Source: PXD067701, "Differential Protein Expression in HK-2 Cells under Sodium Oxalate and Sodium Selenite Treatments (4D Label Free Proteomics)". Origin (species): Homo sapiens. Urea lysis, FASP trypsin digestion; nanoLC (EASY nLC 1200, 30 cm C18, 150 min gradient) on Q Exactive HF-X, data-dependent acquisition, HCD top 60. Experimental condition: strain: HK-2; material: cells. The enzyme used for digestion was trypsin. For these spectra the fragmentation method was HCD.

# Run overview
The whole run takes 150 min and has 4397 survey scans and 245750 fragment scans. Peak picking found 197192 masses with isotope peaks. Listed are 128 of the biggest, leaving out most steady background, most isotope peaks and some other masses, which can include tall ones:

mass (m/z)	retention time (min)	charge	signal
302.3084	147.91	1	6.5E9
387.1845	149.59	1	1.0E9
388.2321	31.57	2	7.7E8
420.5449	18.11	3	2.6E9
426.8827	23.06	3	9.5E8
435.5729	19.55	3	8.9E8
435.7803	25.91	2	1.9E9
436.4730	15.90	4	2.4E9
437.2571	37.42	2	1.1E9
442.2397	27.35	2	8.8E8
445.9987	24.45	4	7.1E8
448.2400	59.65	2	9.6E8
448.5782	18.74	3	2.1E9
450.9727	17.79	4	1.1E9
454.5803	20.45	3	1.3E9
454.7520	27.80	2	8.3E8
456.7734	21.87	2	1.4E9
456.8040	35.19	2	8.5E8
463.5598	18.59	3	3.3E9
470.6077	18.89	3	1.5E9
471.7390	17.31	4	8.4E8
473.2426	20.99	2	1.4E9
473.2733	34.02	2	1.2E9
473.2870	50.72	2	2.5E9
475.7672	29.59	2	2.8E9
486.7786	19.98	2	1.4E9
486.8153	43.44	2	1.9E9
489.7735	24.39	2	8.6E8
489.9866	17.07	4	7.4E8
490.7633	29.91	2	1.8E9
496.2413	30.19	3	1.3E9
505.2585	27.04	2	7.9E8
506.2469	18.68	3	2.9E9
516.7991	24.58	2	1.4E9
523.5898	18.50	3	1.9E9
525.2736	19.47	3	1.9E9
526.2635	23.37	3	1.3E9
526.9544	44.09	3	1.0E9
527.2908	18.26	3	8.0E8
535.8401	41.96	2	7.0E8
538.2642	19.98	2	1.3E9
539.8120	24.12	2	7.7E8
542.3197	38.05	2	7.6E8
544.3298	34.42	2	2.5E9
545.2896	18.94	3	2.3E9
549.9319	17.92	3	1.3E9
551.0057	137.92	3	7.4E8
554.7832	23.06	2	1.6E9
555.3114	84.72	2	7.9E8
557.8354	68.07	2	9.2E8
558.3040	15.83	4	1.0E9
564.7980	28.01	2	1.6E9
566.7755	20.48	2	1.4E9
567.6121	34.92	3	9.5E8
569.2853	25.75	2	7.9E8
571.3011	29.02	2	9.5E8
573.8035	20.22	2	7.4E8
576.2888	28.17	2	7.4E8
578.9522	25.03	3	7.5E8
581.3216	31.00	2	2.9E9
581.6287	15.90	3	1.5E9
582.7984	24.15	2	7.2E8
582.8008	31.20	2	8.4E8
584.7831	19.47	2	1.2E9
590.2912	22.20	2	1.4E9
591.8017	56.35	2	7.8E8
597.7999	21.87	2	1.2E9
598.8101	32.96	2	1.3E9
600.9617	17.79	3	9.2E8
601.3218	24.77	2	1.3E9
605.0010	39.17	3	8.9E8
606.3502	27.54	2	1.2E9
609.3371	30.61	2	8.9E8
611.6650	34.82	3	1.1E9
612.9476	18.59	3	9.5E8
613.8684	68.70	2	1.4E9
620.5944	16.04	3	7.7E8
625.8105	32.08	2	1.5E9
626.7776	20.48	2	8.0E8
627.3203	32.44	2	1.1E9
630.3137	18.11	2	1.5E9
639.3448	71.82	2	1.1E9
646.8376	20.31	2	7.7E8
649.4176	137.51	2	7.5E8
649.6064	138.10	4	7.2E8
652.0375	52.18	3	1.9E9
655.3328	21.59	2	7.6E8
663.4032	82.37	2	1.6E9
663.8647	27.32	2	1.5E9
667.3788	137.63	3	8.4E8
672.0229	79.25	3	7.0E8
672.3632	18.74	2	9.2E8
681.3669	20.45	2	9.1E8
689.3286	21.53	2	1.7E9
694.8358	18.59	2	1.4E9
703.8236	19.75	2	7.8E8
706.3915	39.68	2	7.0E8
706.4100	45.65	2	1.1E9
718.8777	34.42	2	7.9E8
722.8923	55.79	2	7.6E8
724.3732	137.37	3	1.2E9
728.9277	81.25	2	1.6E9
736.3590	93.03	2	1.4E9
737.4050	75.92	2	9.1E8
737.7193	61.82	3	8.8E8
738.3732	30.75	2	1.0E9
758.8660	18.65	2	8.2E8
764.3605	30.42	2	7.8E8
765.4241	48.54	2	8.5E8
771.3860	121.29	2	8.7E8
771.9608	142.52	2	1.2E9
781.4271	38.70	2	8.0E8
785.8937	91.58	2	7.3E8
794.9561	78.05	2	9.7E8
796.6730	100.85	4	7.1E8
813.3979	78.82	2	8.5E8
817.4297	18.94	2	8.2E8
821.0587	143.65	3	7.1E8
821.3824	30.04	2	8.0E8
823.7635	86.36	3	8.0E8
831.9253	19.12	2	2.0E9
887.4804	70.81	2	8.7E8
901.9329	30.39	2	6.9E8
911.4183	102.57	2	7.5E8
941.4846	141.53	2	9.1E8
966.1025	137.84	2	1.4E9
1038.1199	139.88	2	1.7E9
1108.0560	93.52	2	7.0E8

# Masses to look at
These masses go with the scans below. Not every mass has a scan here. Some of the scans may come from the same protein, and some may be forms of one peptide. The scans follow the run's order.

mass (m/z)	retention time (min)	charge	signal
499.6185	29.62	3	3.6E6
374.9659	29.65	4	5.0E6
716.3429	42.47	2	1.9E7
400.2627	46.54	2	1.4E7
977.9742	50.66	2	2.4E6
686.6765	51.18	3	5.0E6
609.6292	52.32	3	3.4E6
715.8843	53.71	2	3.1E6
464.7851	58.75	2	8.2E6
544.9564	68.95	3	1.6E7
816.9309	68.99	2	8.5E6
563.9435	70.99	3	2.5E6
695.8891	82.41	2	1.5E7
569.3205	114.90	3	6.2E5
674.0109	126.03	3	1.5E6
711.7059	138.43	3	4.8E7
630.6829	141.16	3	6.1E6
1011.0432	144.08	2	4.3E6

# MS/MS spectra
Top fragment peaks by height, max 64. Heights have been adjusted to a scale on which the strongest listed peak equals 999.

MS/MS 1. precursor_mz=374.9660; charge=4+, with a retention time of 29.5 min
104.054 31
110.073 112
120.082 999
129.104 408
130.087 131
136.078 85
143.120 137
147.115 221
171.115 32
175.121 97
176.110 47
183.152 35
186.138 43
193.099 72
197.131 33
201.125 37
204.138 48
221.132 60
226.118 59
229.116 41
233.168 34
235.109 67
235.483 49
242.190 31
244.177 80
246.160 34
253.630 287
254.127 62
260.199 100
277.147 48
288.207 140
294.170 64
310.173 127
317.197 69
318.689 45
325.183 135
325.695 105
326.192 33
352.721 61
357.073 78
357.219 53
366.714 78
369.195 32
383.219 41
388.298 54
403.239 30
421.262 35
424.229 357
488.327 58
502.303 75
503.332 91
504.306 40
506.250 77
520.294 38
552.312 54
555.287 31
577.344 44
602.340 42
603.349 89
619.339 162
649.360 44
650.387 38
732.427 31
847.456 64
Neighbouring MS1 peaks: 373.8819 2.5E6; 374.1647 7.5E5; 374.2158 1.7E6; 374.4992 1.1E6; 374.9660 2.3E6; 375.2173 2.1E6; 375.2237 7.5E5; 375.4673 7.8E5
What it could be: {"HRPDLIDFDKLK": "99%"}
Source protein: Spectrin beta chain, non-erythrocytic 1 (SPTBN1, Q01082) (or a close relative)
Interpreted peaks: 120.082: imm F, 129.104: y1-H2O, 424.229: b7^2, 253.630: b4^2, 147.115: y1, 619.339: b5, 130.087: y1-NH3, 310.173: b5^2, 110.073: imm H, 325.695: y5^2, 260.199: y2, 503.332: y4, 366.714: b6^2, 506.250: b4, 847.456: b7, 294.170: b2, 388.298: y3, 357.219: int. DKL, 277.147: b2-NH3, 186.138: y3-NH3^2, 602.340: y10^2, 383.219: y6^2, 650.387: y5, 242.190: y2-H2O, 732.427: b6, 555.287: b9^2

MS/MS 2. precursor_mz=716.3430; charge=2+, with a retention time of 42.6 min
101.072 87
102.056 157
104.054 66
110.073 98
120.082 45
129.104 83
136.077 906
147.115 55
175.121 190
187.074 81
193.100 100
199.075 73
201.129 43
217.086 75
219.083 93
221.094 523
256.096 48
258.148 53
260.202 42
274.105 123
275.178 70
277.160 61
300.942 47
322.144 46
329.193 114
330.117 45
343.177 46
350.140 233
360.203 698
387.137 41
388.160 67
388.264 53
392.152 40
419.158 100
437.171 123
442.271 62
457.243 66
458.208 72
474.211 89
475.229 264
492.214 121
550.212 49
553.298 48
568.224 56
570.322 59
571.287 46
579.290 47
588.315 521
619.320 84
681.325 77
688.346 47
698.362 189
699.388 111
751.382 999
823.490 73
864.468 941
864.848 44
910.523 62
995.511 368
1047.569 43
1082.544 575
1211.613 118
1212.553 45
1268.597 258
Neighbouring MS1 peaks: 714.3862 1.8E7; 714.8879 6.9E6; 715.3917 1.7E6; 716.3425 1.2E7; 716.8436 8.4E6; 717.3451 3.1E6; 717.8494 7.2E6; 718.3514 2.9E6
What it could be: {"YGESMLYLDGQR": "99%"}
Source protein: Acyl-coenzyme A thioesterase 9, mitochondrial (ACOT9, Q9Y305)
Interpreted peaks: 751.382: y6, 864.468: y7, 136.077: imm Y, 360.203: y3, 1082.544: y9, 221.094: b2, 588.315: y5, 995.511: y8, 475.229: y4, 1268.597: y11, 350.140: b3, 175.121: y1, 102.056: imm E, 274.105: int. GES, 437.171: b4, 419.158: b4-H2O, 193.100: a2, 219.083: int. SM, 101.072: imm Q, 187.074: int. GE, 217.086: int. ES, 199.075: int. ES-H2O, 458.208: y4-NH3, 104.054: imm M, 277.160: int. LY, 256.096: int. GES-H2O, 343.177: y3-NH3, 322.144: a3, 571.287: y5-NH3

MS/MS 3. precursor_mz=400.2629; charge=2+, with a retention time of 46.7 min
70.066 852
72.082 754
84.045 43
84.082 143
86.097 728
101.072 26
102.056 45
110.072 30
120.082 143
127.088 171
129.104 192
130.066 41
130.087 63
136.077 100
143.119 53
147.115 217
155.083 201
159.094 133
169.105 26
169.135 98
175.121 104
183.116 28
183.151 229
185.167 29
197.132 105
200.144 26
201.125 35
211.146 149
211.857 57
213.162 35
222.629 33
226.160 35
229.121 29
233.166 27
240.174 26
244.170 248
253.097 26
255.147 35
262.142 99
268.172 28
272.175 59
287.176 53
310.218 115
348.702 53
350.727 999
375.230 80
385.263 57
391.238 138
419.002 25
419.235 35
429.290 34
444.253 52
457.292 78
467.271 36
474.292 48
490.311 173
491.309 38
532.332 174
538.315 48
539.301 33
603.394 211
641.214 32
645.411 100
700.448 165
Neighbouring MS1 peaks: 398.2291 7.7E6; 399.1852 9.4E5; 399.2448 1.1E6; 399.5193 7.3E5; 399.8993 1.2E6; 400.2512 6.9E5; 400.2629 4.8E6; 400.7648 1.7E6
What it could be: {"VPLVFPK": "99%"}
Source protein: Acyl-coenzyme A thioesterase 9, mitochondrial (ACOT9, Q9Y305)
Interpreted peaks: 350.727: y6^2, 70.066: imm P, 72.082: imm V, 86.097: imm L/I, 244.170: y2, 183.151: int. PL-CO, 147.115: y1, 603.394: y5, 129.104: y1-H2O, 490.311: y4, 700.448: y6, 211.146: int. PL, 84.082: imm K-NH3, 120.082: imm F, 391.238: y3, 310.218: b3, 197.132: b2, 169.135: a2, 130.087: y1-NH3, 213.162: int. LV, 226.160: y2-H2O, 185.167: int. LV-CO

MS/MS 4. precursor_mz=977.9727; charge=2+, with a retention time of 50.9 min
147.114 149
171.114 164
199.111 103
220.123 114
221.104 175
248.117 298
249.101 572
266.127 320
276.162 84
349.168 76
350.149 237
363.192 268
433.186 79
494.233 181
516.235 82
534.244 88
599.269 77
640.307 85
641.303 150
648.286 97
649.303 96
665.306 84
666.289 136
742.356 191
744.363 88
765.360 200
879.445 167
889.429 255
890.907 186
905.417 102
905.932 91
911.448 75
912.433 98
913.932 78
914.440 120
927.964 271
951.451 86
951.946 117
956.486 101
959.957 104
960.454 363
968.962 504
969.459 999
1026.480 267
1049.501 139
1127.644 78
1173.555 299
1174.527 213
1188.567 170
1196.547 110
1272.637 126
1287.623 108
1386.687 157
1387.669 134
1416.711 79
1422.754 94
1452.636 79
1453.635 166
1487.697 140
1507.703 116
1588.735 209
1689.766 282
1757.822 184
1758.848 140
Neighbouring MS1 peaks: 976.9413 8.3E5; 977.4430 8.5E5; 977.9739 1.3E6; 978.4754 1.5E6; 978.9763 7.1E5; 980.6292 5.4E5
What it could be: {"QHTTTNVFHFTFMSEK": "99%"}
Source protein: Acyl-coenzyme A thioesterase 9, mitochondrial (ACOT9, Q9Y305)
Interpreted peaks: 969.459: parent-NH3^2, 249.101: b2-NH3, 968.962: parent-H2O^2, 266.127: b2, 1173.555: y9, 248.117: b2-H2O, 363.192: y3, 1026.480: y8, 889.429: y7, 350.149: b3-NH3, 1588.735: y13, 765.360: b7-NH3, 742.356: y6, 494.233: y4, 1386.687: y11, 641.303: y5, 147.114: y1, 1487.697: y12, 1049.501: b9-NH3, 666.289: b6-NH3, 1272.637: y10, 914.440: y15^2+i, 1196.547: b10-NH3, 905.417: y15-NH3^2, 912.433: b8-NH3, 649.303: b11-NH3^2, 744.363: y12^2, 276.162: y2, 665.306: b6-H2O, 913.932: y15^2, 349.168: b3-H2O, 911.448: b8-H2O

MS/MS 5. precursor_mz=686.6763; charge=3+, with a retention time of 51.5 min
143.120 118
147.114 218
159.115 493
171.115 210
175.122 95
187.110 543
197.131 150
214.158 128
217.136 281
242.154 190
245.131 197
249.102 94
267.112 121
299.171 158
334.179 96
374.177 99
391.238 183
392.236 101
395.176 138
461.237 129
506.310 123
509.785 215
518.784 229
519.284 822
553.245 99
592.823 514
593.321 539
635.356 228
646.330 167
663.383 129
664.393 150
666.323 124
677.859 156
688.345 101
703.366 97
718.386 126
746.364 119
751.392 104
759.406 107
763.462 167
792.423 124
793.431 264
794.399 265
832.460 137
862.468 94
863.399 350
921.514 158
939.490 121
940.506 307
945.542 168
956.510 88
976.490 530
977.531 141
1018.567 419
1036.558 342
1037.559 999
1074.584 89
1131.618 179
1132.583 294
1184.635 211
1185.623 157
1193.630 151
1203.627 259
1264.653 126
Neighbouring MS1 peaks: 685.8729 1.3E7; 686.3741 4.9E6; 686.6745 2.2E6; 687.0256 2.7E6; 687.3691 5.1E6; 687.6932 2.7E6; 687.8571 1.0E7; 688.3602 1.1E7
What it could be: no peptide assigned

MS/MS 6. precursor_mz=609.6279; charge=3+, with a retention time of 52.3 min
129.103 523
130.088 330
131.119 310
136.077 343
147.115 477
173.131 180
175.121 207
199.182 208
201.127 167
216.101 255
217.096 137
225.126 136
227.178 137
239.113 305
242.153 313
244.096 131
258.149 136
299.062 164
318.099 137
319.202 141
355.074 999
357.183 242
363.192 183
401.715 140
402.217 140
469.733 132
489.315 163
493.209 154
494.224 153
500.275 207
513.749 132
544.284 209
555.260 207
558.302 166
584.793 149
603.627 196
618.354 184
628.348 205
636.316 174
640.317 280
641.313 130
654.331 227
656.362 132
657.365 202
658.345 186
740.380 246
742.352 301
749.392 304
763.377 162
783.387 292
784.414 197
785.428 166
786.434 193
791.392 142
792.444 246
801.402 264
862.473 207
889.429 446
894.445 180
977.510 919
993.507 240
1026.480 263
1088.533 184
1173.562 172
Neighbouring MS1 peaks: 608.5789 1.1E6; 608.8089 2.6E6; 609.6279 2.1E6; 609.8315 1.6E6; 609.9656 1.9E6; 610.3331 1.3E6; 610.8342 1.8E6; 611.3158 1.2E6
Relative to scan 4, this peptide measures about 128.07 Da lighter. Recurring here: scan 4's y1, y3, y5, y6, y7, y8 and y9.
What it could be: {"HTTTNVFHFTFMSEK": "90%"}
Source protein: Acyl-coenzyme A thioesterase 9, mitochondrial (ACOT9, Q9Y305)
Interpreted peaks: 129.103: y1-H2O, 147.115: y1, 889.429: y7, 130.088: y1-NH3, 239.113: b2, 742.352: y6, 783.387: b7-H2O, 801.402: b7, 1026.480: y8, 654.331: b6, 555.260: b5, 603.627: parent-H2O^3, 363.192: y3, 636.316: b6-H2O, 1173.562: y9, 584.793: b10-H2O^2, 258.149: y2-H2O, 469.733: b8^2, 513.749: y8^2, 641.313: y5

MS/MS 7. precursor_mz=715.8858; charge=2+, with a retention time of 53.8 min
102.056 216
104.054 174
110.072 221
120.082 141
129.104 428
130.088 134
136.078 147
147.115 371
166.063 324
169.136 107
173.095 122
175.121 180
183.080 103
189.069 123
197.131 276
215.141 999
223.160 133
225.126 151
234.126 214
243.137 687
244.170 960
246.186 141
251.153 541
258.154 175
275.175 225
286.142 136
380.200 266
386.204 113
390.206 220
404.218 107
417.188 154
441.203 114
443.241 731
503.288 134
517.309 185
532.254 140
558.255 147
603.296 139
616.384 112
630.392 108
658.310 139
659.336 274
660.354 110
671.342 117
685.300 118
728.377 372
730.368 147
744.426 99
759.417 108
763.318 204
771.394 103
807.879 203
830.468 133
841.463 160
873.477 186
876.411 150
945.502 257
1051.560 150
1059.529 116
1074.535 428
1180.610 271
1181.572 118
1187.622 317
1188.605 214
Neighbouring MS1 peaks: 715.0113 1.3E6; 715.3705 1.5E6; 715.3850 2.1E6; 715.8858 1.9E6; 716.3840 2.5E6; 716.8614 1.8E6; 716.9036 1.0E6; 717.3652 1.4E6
What it could be: {"IHEMFLSTLDPK": "90%"}
Source protein: Acyl-coenzyme A thioesterase 9, mitochondrial (ACOT9, Q9Y305)
Interpreted peaks: 244.170: y2, 251.153: b2, 129.104: y1-H2O, 147.115: y1, 659.336: y11^2, 1180.610: y10, 380.200: b3, 110.072: imm H, 102.056: imm E, 104.054: imm M, 1051.560: y9, 120.082: imm F, 658.310: b5, 130.088: y1-NH3, 223.160: a2, 386.204: b6^2, 771.394: b6

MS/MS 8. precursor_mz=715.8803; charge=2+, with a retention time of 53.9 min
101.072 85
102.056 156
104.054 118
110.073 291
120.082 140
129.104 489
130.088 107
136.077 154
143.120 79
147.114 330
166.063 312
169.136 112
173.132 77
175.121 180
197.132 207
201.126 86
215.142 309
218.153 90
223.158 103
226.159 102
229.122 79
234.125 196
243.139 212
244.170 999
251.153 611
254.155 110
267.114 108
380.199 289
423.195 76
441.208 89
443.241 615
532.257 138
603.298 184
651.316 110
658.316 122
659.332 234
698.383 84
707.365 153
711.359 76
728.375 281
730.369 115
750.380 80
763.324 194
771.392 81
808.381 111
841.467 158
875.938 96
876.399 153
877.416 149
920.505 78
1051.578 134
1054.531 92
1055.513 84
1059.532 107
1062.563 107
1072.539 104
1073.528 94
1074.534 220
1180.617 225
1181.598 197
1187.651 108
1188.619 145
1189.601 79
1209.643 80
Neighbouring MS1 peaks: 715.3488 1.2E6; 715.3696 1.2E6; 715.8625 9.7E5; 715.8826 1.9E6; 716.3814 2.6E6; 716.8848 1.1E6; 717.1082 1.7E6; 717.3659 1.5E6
Same precursor as scan 7 and at about the same time. Shared peaks include scan 7's b3, b5, b6, y1, y2, y9, y10 and y11^2.
What it could be: {"IHEMFLSTLDPK": "99%"}
Source protein: Acyl-coenzyme A thioesterase 9, mitochondrial (ACOT9, Q9Y305)
Interpreted peaks: 244.170: y2, 251.153: b2, 129.104: y1-H2O, 147.114: y1, 110.073: imm H, 380.199: b3, 659.332: y11^2, 1180.617: y10, 102.056: imm E, 707.365: parent-NH3^2, 120.082: imm F, 1051.578: y9, 658.316: b5, 104.054: imm M, 130.088: y1-NH3, 1072.539: b9, 223.158: a2, 226.159: y2-H2O, 1054.531: b9-H2O, 771.392: b6, 920.505: y8

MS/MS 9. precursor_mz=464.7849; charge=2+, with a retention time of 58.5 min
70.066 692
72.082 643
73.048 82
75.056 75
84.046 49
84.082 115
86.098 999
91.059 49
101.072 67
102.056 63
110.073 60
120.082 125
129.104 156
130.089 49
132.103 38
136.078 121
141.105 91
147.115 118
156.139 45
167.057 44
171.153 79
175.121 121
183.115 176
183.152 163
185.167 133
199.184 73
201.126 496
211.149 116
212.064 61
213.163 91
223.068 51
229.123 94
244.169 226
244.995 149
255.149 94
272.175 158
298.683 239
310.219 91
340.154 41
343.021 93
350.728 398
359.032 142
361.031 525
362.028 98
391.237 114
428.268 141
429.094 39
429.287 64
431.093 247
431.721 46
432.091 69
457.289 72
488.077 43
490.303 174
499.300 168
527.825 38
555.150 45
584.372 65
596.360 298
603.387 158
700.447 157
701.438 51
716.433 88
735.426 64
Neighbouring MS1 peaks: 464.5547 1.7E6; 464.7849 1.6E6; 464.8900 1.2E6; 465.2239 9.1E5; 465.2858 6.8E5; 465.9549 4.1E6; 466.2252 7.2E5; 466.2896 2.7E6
Against scan 3, the neutral mass is about 129.04 Da heavier. The peaks in common include that scan's y1, y2, y3, y4, y5, y6 and y6^2.
What it could be: {"EVPLVFPK": "98%"}
Source protein: Acyl-coenzyme A thioesterase 9, mitochondrial (ACOT9, Q9Y305)
Interpreted peaks: 86.098: imm L/I, 70.066: imm P, 72.082: imm V, 201.126: a2, 350.728: y6^2, 244.169: y2, 490.303: y4, 603.387: y5, 700.447: y6, 129.104: y1-H2O, 185.167: int. LV-CO, 120.082: imm F, 147.115: y1, 84.082: imm K-NH3, 391.237: y3, 229.123: b2, 213.163: int. LV, 310.219: int. VPL, 457.289: int. PLVF, 102.056: a1, 130.089: y1-NH3, 84.046: imm E-H2O

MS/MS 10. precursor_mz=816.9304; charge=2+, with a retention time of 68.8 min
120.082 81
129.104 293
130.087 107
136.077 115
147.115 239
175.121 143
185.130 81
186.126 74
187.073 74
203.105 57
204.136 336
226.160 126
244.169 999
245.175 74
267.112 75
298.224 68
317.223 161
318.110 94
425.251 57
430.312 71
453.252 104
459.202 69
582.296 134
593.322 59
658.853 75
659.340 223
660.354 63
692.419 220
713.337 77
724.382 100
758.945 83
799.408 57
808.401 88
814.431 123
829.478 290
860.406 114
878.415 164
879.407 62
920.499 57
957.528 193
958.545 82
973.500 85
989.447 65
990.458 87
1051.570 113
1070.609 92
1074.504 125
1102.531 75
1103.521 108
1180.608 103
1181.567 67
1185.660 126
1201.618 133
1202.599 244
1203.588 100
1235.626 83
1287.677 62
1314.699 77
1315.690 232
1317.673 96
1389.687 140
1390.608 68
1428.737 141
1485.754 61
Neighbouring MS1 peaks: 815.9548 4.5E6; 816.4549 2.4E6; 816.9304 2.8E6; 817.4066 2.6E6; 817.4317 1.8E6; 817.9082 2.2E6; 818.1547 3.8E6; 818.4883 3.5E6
Compared with scan 7, the neutral mass is about 202.09 Da heavier. The peaks in common include scan 7's y1, y2, y9, y10 and y11^2. Shifted by that mass: scan 7's b2 to 453.252 (b4 here), b3 to 582.296 (b5 here), b5 to 860.406 (b7 here), b6 to 973.500 (b8 here).
What it could be: {"TTIHEMFLSTLDPK": "99%"}
Source protein: Acyl-coenzyme A thioesterase 9, mitochondrial (ACOT9, Q9Y305)
Interpreted peaks: 244.169: y2, 129.104: y1-H2O, 147.115: y1, 659.340: y11^2, 1389.687: b12, 582.296: b5, 226.160: y2-H2O, 860.406: b7, 1051.570: y9, 130.087: y1-NH3, 453.252: b4, 1180.608: y10, 1317.673: y11, 973.500: b8, 120.082: imm F, 713.337: b6, 203.105: b2

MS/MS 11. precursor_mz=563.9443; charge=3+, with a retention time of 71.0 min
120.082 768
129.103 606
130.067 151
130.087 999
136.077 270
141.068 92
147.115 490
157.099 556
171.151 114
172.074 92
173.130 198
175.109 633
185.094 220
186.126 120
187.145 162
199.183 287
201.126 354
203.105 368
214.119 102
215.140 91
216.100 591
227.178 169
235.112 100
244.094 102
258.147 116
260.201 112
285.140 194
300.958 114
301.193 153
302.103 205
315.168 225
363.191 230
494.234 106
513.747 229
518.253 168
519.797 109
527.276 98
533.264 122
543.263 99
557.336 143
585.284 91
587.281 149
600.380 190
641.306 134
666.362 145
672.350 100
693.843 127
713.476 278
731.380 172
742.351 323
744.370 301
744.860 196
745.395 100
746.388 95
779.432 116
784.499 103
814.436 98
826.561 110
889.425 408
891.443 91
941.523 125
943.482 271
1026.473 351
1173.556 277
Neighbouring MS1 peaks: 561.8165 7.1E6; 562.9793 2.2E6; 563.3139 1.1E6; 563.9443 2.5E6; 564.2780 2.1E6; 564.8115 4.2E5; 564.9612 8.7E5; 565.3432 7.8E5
Compared with scan 6, this peptide measures about 137.05 Da lighter. The peaks in common include that scan's y1, y3, y5, y6, y7, y8, y8^2 and y9.
What it could be: {"TTTNVFHFTFMSEK": "99%"}
Source protein: Acyl-coenzyme A thioesterase 9, mitochondrial (ACOT9, Q9Y305)
Interpreted peaks: 130.087: y1-NH3, 120.082: imm F, 175.109: a2, 129.103: y1-H2O, 216.100: int. TN, 147.115: y1, 889.425: y7, 203.105: b2, 1026.473: y8, 742.351: y6, 744.370: y12^2, 1173.556: y9, 363.191: y3, 513.747: y8^2, 315.168: int. TNV, 185.094: b2-H2O, 285.140: int. FH, 130.067: y2-NH3^2, 587.281: y9^2, 641.306: y5, 693.843: y11^2, 186.126: int. NV-CO, 258.147: y2-H2O, 494.234: y4, 214.119: int. NV

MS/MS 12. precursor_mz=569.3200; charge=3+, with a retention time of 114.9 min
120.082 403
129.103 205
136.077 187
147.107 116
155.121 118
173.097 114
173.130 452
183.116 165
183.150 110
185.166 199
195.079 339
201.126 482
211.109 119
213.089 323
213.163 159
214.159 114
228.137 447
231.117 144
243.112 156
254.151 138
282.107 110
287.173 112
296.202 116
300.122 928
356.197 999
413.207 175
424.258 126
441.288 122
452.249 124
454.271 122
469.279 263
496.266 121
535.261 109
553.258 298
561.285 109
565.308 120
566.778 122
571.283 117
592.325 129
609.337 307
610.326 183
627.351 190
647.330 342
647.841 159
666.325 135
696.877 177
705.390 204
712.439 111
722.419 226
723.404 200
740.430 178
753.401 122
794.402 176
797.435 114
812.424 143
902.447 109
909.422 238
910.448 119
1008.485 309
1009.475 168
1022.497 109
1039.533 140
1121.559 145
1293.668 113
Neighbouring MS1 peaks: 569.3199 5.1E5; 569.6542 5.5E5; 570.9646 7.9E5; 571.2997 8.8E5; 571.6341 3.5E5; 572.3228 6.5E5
What it could be: {"LSIVTALVDKIDMC(cam)K": "99%"}
Source protein: Acyl-coenzyme A thioesterase 9, mitochondrial (ACOT9, Q9Y305)
Interpreted peaks: 201.126: b2, 173.130: a2, 647.330: y11^2, 1008.485: y8, 909.422: y7, 129.103: y1-H2O, 696.877: y12^2, 794.402: y6, 183.116: b2-H2O, 1121.559: y9, 753.401: y13^2, 296.202: b3-H2O, 1293.668: y11, 561.285: y9^2

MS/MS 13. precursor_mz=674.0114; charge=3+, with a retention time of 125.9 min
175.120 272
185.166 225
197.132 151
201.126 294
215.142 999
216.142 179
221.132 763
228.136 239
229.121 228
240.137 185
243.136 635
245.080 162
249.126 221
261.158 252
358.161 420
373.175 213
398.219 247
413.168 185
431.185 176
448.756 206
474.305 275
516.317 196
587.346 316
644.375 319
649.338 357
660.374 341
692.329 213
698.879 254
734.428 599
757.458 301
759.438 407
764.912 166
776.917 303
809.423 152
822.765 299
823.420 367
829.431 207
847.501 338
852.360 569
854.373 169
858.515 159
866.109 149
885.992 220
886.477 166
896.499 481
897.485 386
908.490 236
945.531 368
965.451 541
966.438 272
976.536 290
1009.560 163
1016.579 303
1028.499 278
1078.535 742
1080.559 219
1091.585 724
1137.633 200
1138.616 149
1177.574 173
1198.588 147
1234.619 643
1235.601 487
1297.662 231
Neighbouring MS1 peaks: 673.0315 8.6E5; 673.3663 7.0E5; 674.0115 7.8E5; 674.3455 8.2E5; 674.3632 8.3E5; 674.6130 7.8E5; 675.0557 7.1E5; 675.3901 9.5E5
What it could be: {"LEDLDSLGVLIC(cam)YMHNK": "99%"}
Source protein: Acyl-coenzyme A thioesterase 9, mitochondrial (ACOT9, Q9Y305)
Interpreted peaks: 215.142: a2, 1078.535: y8, 1234.619: y10, 243.136: b2, 852.360: y6, 965.451: y7, 358.161: b3, 823.420: y14-NH3^2, 261.158: y2, 398.219: y3, 692.329: y5, 373.175: int. DSLG, 431.185: int. DLDS, 1177.574: y9

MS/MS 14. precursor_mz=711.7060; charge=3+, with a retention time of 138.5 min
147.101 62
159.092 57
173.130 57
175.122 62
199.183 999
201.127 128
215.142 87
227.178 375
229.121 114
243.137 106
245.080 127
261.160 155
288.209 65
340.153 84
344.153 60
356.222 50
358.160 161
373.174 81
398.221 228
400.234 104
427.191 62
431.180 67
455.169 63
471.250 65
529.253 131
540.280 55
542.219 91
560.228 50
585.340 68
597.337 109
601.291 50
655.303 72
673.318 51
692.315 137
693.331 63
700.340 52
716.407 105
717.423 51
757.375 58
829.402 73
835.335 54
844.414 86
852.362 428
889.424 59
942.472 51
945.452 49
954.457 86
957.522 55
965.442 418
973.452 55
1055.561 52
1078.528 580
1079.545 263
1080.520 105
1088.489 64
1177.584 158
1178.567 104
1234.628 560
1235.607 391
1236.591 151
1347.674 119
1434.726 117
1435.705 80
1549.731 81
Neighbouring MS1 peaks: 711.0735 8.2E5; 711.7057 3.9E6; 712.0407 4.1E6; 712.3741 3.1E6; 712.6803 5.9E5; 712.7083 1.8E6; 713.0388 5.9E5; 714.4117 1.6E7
Compared with scan 13, this peptide measures about 113.08 Da heavier. Shared peaks include scan 13's y2, y3, y5, y6, y7, y8, y9 and y10. Moved by the same mass: scan 13's b2 to 356.222 (b3 here), b3 to 471.250 (b4 here).
What it could be: {"ILEDLDSLGVLIC(cam)YMHNK": "99%"}
Source protein: Acyl-coenzyme A thioesterase 9, mitochondrial (ACOT9, Q9Y305)
Interpreted peaks: 199.183: a2, 1078.528: y8, 1234.628: y10, 852.362: y6, 965.442: y7, 227.178: b2, 398.221: y3, 1177.584: y9, 261.160: y2, 692.315: y5, 529.253: y4, 201.127: int. SL, 245.080: int. ED, 1347.674: y11, 1434.726: y12, 229.121: int. DL, 243.137: int. LE, 215.142: int. LE-CO, 373.174: int. DSLG, 1549.731: y13, 431.180: int. DLDS, 471.250: b4, 889.424: y15^2, 173.130: int. SL-CO, 835.335: y6-NH3, 1055.561: b10, 356.222: b3, 945.452: y16-NH3^2

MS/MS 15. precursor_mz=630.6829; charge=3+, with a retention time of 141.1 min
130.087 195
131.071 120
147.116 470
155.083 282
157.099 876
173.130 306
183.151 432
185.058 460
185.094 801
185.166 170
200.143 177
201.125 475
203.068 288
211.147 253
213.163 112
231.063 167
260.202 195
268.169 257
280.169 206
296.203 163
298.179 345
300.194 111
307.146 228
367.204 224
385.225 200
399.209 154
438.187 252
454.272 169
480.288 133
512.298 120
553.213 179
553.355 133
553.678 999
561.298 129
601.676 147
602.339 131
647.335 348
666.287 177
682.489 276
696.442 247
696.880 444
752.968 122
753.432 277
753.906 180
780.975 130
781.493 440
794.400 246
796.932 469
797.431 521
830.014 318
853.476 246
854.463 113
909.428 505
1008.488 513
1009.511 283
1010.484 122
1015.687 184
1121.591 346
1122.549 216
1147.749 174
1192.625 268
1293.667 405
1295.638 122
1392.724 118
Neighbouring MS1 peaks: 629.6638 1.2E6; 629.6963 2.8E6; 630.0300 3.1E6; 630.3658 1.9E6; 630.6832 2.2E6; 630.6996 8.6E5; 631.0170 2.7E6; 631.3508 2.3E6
Relative to scan 12, the neutral mass is about 184.09 Da heavier. Shared peaks include that scan's y6, y7, y8, y9^2, y11, y11^2 and y12^2.
What it could be: {"SPLSIVTALVDKIDMC(cam)K": "99%"}
Source protein: Acyl-coenzyme A thioesterase 9, mitochondrial (ACOT9, Q9Y305)
Interpreted peaks: 157.099: a2, 185.094: b2, 797.431: y14^2+i, 1008.488: y8, 909.428: y7, 201.125: int. LS, 147.116: y1, 796.932: y14^2, 696.880: y12^2, 183.151: int. PL-CO, 1293.667: y11, 647.335: y11^2, 1121.591: y9, 298.179: b3, 173.130: int. LS-CO, 1192.625: y10, 211.147: int. PL, 438.187: y3, 794.400: y6, 853.476: y15^2, 307.146: y2, 367.204: b4-H2O, 280.169: b3-H2O, 130.087: y1-NH3, 553.213: y4, 185.166: int. IV-CO, 480.288: b5-H2O, 561.298: y9^2, 1392.724: y12, 213.163: int. IV, 300.194: int. SIV

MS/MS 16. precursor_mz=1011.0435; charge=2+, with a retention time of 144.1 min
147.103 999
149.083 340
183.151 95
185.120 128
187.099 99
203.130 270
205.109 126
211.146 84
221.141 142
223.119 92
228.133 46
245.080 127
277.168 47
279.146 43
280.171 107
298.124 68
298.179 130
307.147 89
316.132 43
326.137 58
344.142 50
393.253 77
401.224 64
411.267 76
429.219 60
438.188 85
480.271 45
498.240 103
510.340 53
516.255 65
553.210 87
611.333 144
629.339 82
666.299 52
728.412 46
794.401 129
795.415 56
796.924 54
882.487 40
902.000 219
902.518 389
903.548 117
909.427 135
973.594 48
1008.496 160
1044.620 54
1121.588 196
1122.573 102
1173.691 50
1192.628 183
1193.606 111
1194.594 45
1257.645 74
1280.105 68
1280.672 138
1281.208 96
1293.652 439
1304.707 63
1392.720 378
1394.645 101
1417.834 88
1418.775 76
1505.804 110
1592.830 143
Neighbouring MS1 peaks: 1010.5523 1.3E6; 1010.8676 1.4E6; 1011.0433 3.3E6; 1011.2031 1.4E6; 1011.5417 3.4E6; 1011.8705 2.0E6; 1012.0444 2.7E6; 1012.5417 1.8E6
Compared with scan 15, this peptide measures about 131.05 Da heavier. Shared peaks include scan 15's y6, y7, y8, y9, y10, y11, y12 and y14^2. Moved by the same mass: that scan's b2 to 316.132 (b3 here), b3 to 429.219 (b4 here).
What it could be: {"MSPLSIVTALVDKIDMC(cam)K": "99%"}
Source protein: Acyl-coenzyme A thioesterase 9, mitochondrial (ACOT9, Q9Y305)
Interpreted peaks: 1293.652: y11, 1392.720: y12, 902.000: y16^2, 1121.588: y9, 1192.628: y10, 1008.496: y8, 611.333: b6-H2O, 1592.830: y14, 909.427: y7, 298.179: int. SPL, 794.401: y6, 1505.804: y13, 498.240: b5-H2O, 307.147: y2, 553.210: y4, 438.188: y3, 629.339: b6, 411.267: int. PLSI, 298.124: b3-H2O, 516.255: b5, 401.224: a4, 429.219: b4, 796.924: y14^2, 666.299: y5, 728.412: b7, 316.132: b3, 882.487: b9-H2O

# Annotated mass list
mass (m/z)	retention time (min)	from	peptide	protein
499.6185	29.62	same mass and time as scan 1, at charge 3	HRPDLIDFDKLK	SPTBN1 (or a close relative)
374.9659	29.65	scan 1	HRPDLIDFDKLK	SPTBN1 (or a close relative)
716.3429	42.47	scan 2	YGESMLYLDGQR	ACOT9
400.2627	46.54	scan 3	VPLVFPK	ACOT9
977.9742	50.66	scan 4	QHTTTNVFHFTFMSEK	ACOT9
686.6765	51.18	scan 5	unlabelled	-
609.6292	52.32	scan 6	HTTTNVFHFTFMSEK	ACOT9
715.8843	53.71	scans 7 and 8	IHEMFLSTLDPK	ACOT9
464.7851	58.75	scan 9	EVPLVFPK	ACOT9
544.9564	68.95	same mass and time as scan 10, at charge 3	TTIHEMFLSTLDPK	ACOT9
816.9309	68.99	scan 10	TTIHEMFLSTLDPK	ACOT9
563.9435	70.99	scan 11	TTTNVFHFTFMSEK	ACOT9
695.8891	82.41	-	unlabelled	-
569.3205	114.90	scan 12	LSIVTALVDKIDMC(cam)K	ACOT9
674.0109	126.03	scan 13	LEDLDSLGVLIC(cam)YMHNK	ACOT9
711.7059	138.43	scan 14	ILEDLDSLGVLIC(cam)YMHNK	ACOT9
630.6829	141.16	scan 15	SPLSIVTALVDKIDMC(cam)K	ACOT9
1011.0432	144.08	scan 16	MSPLSIVTALVDKIDMC(cam)K	ACOT9

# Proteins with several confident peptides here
- Scans 2, 3, 4, 6, 7, 8, 9, 10, 11, 12, 13, 14, 15 and 16: 13 peptides of Acyl-coenzyme A thioesterase 9, mitochondrial (ACOT9, Q9Y305). These scans cover residues 116-133, 139-156, 259-272, 384-407 and 409-420 of its 439 residues.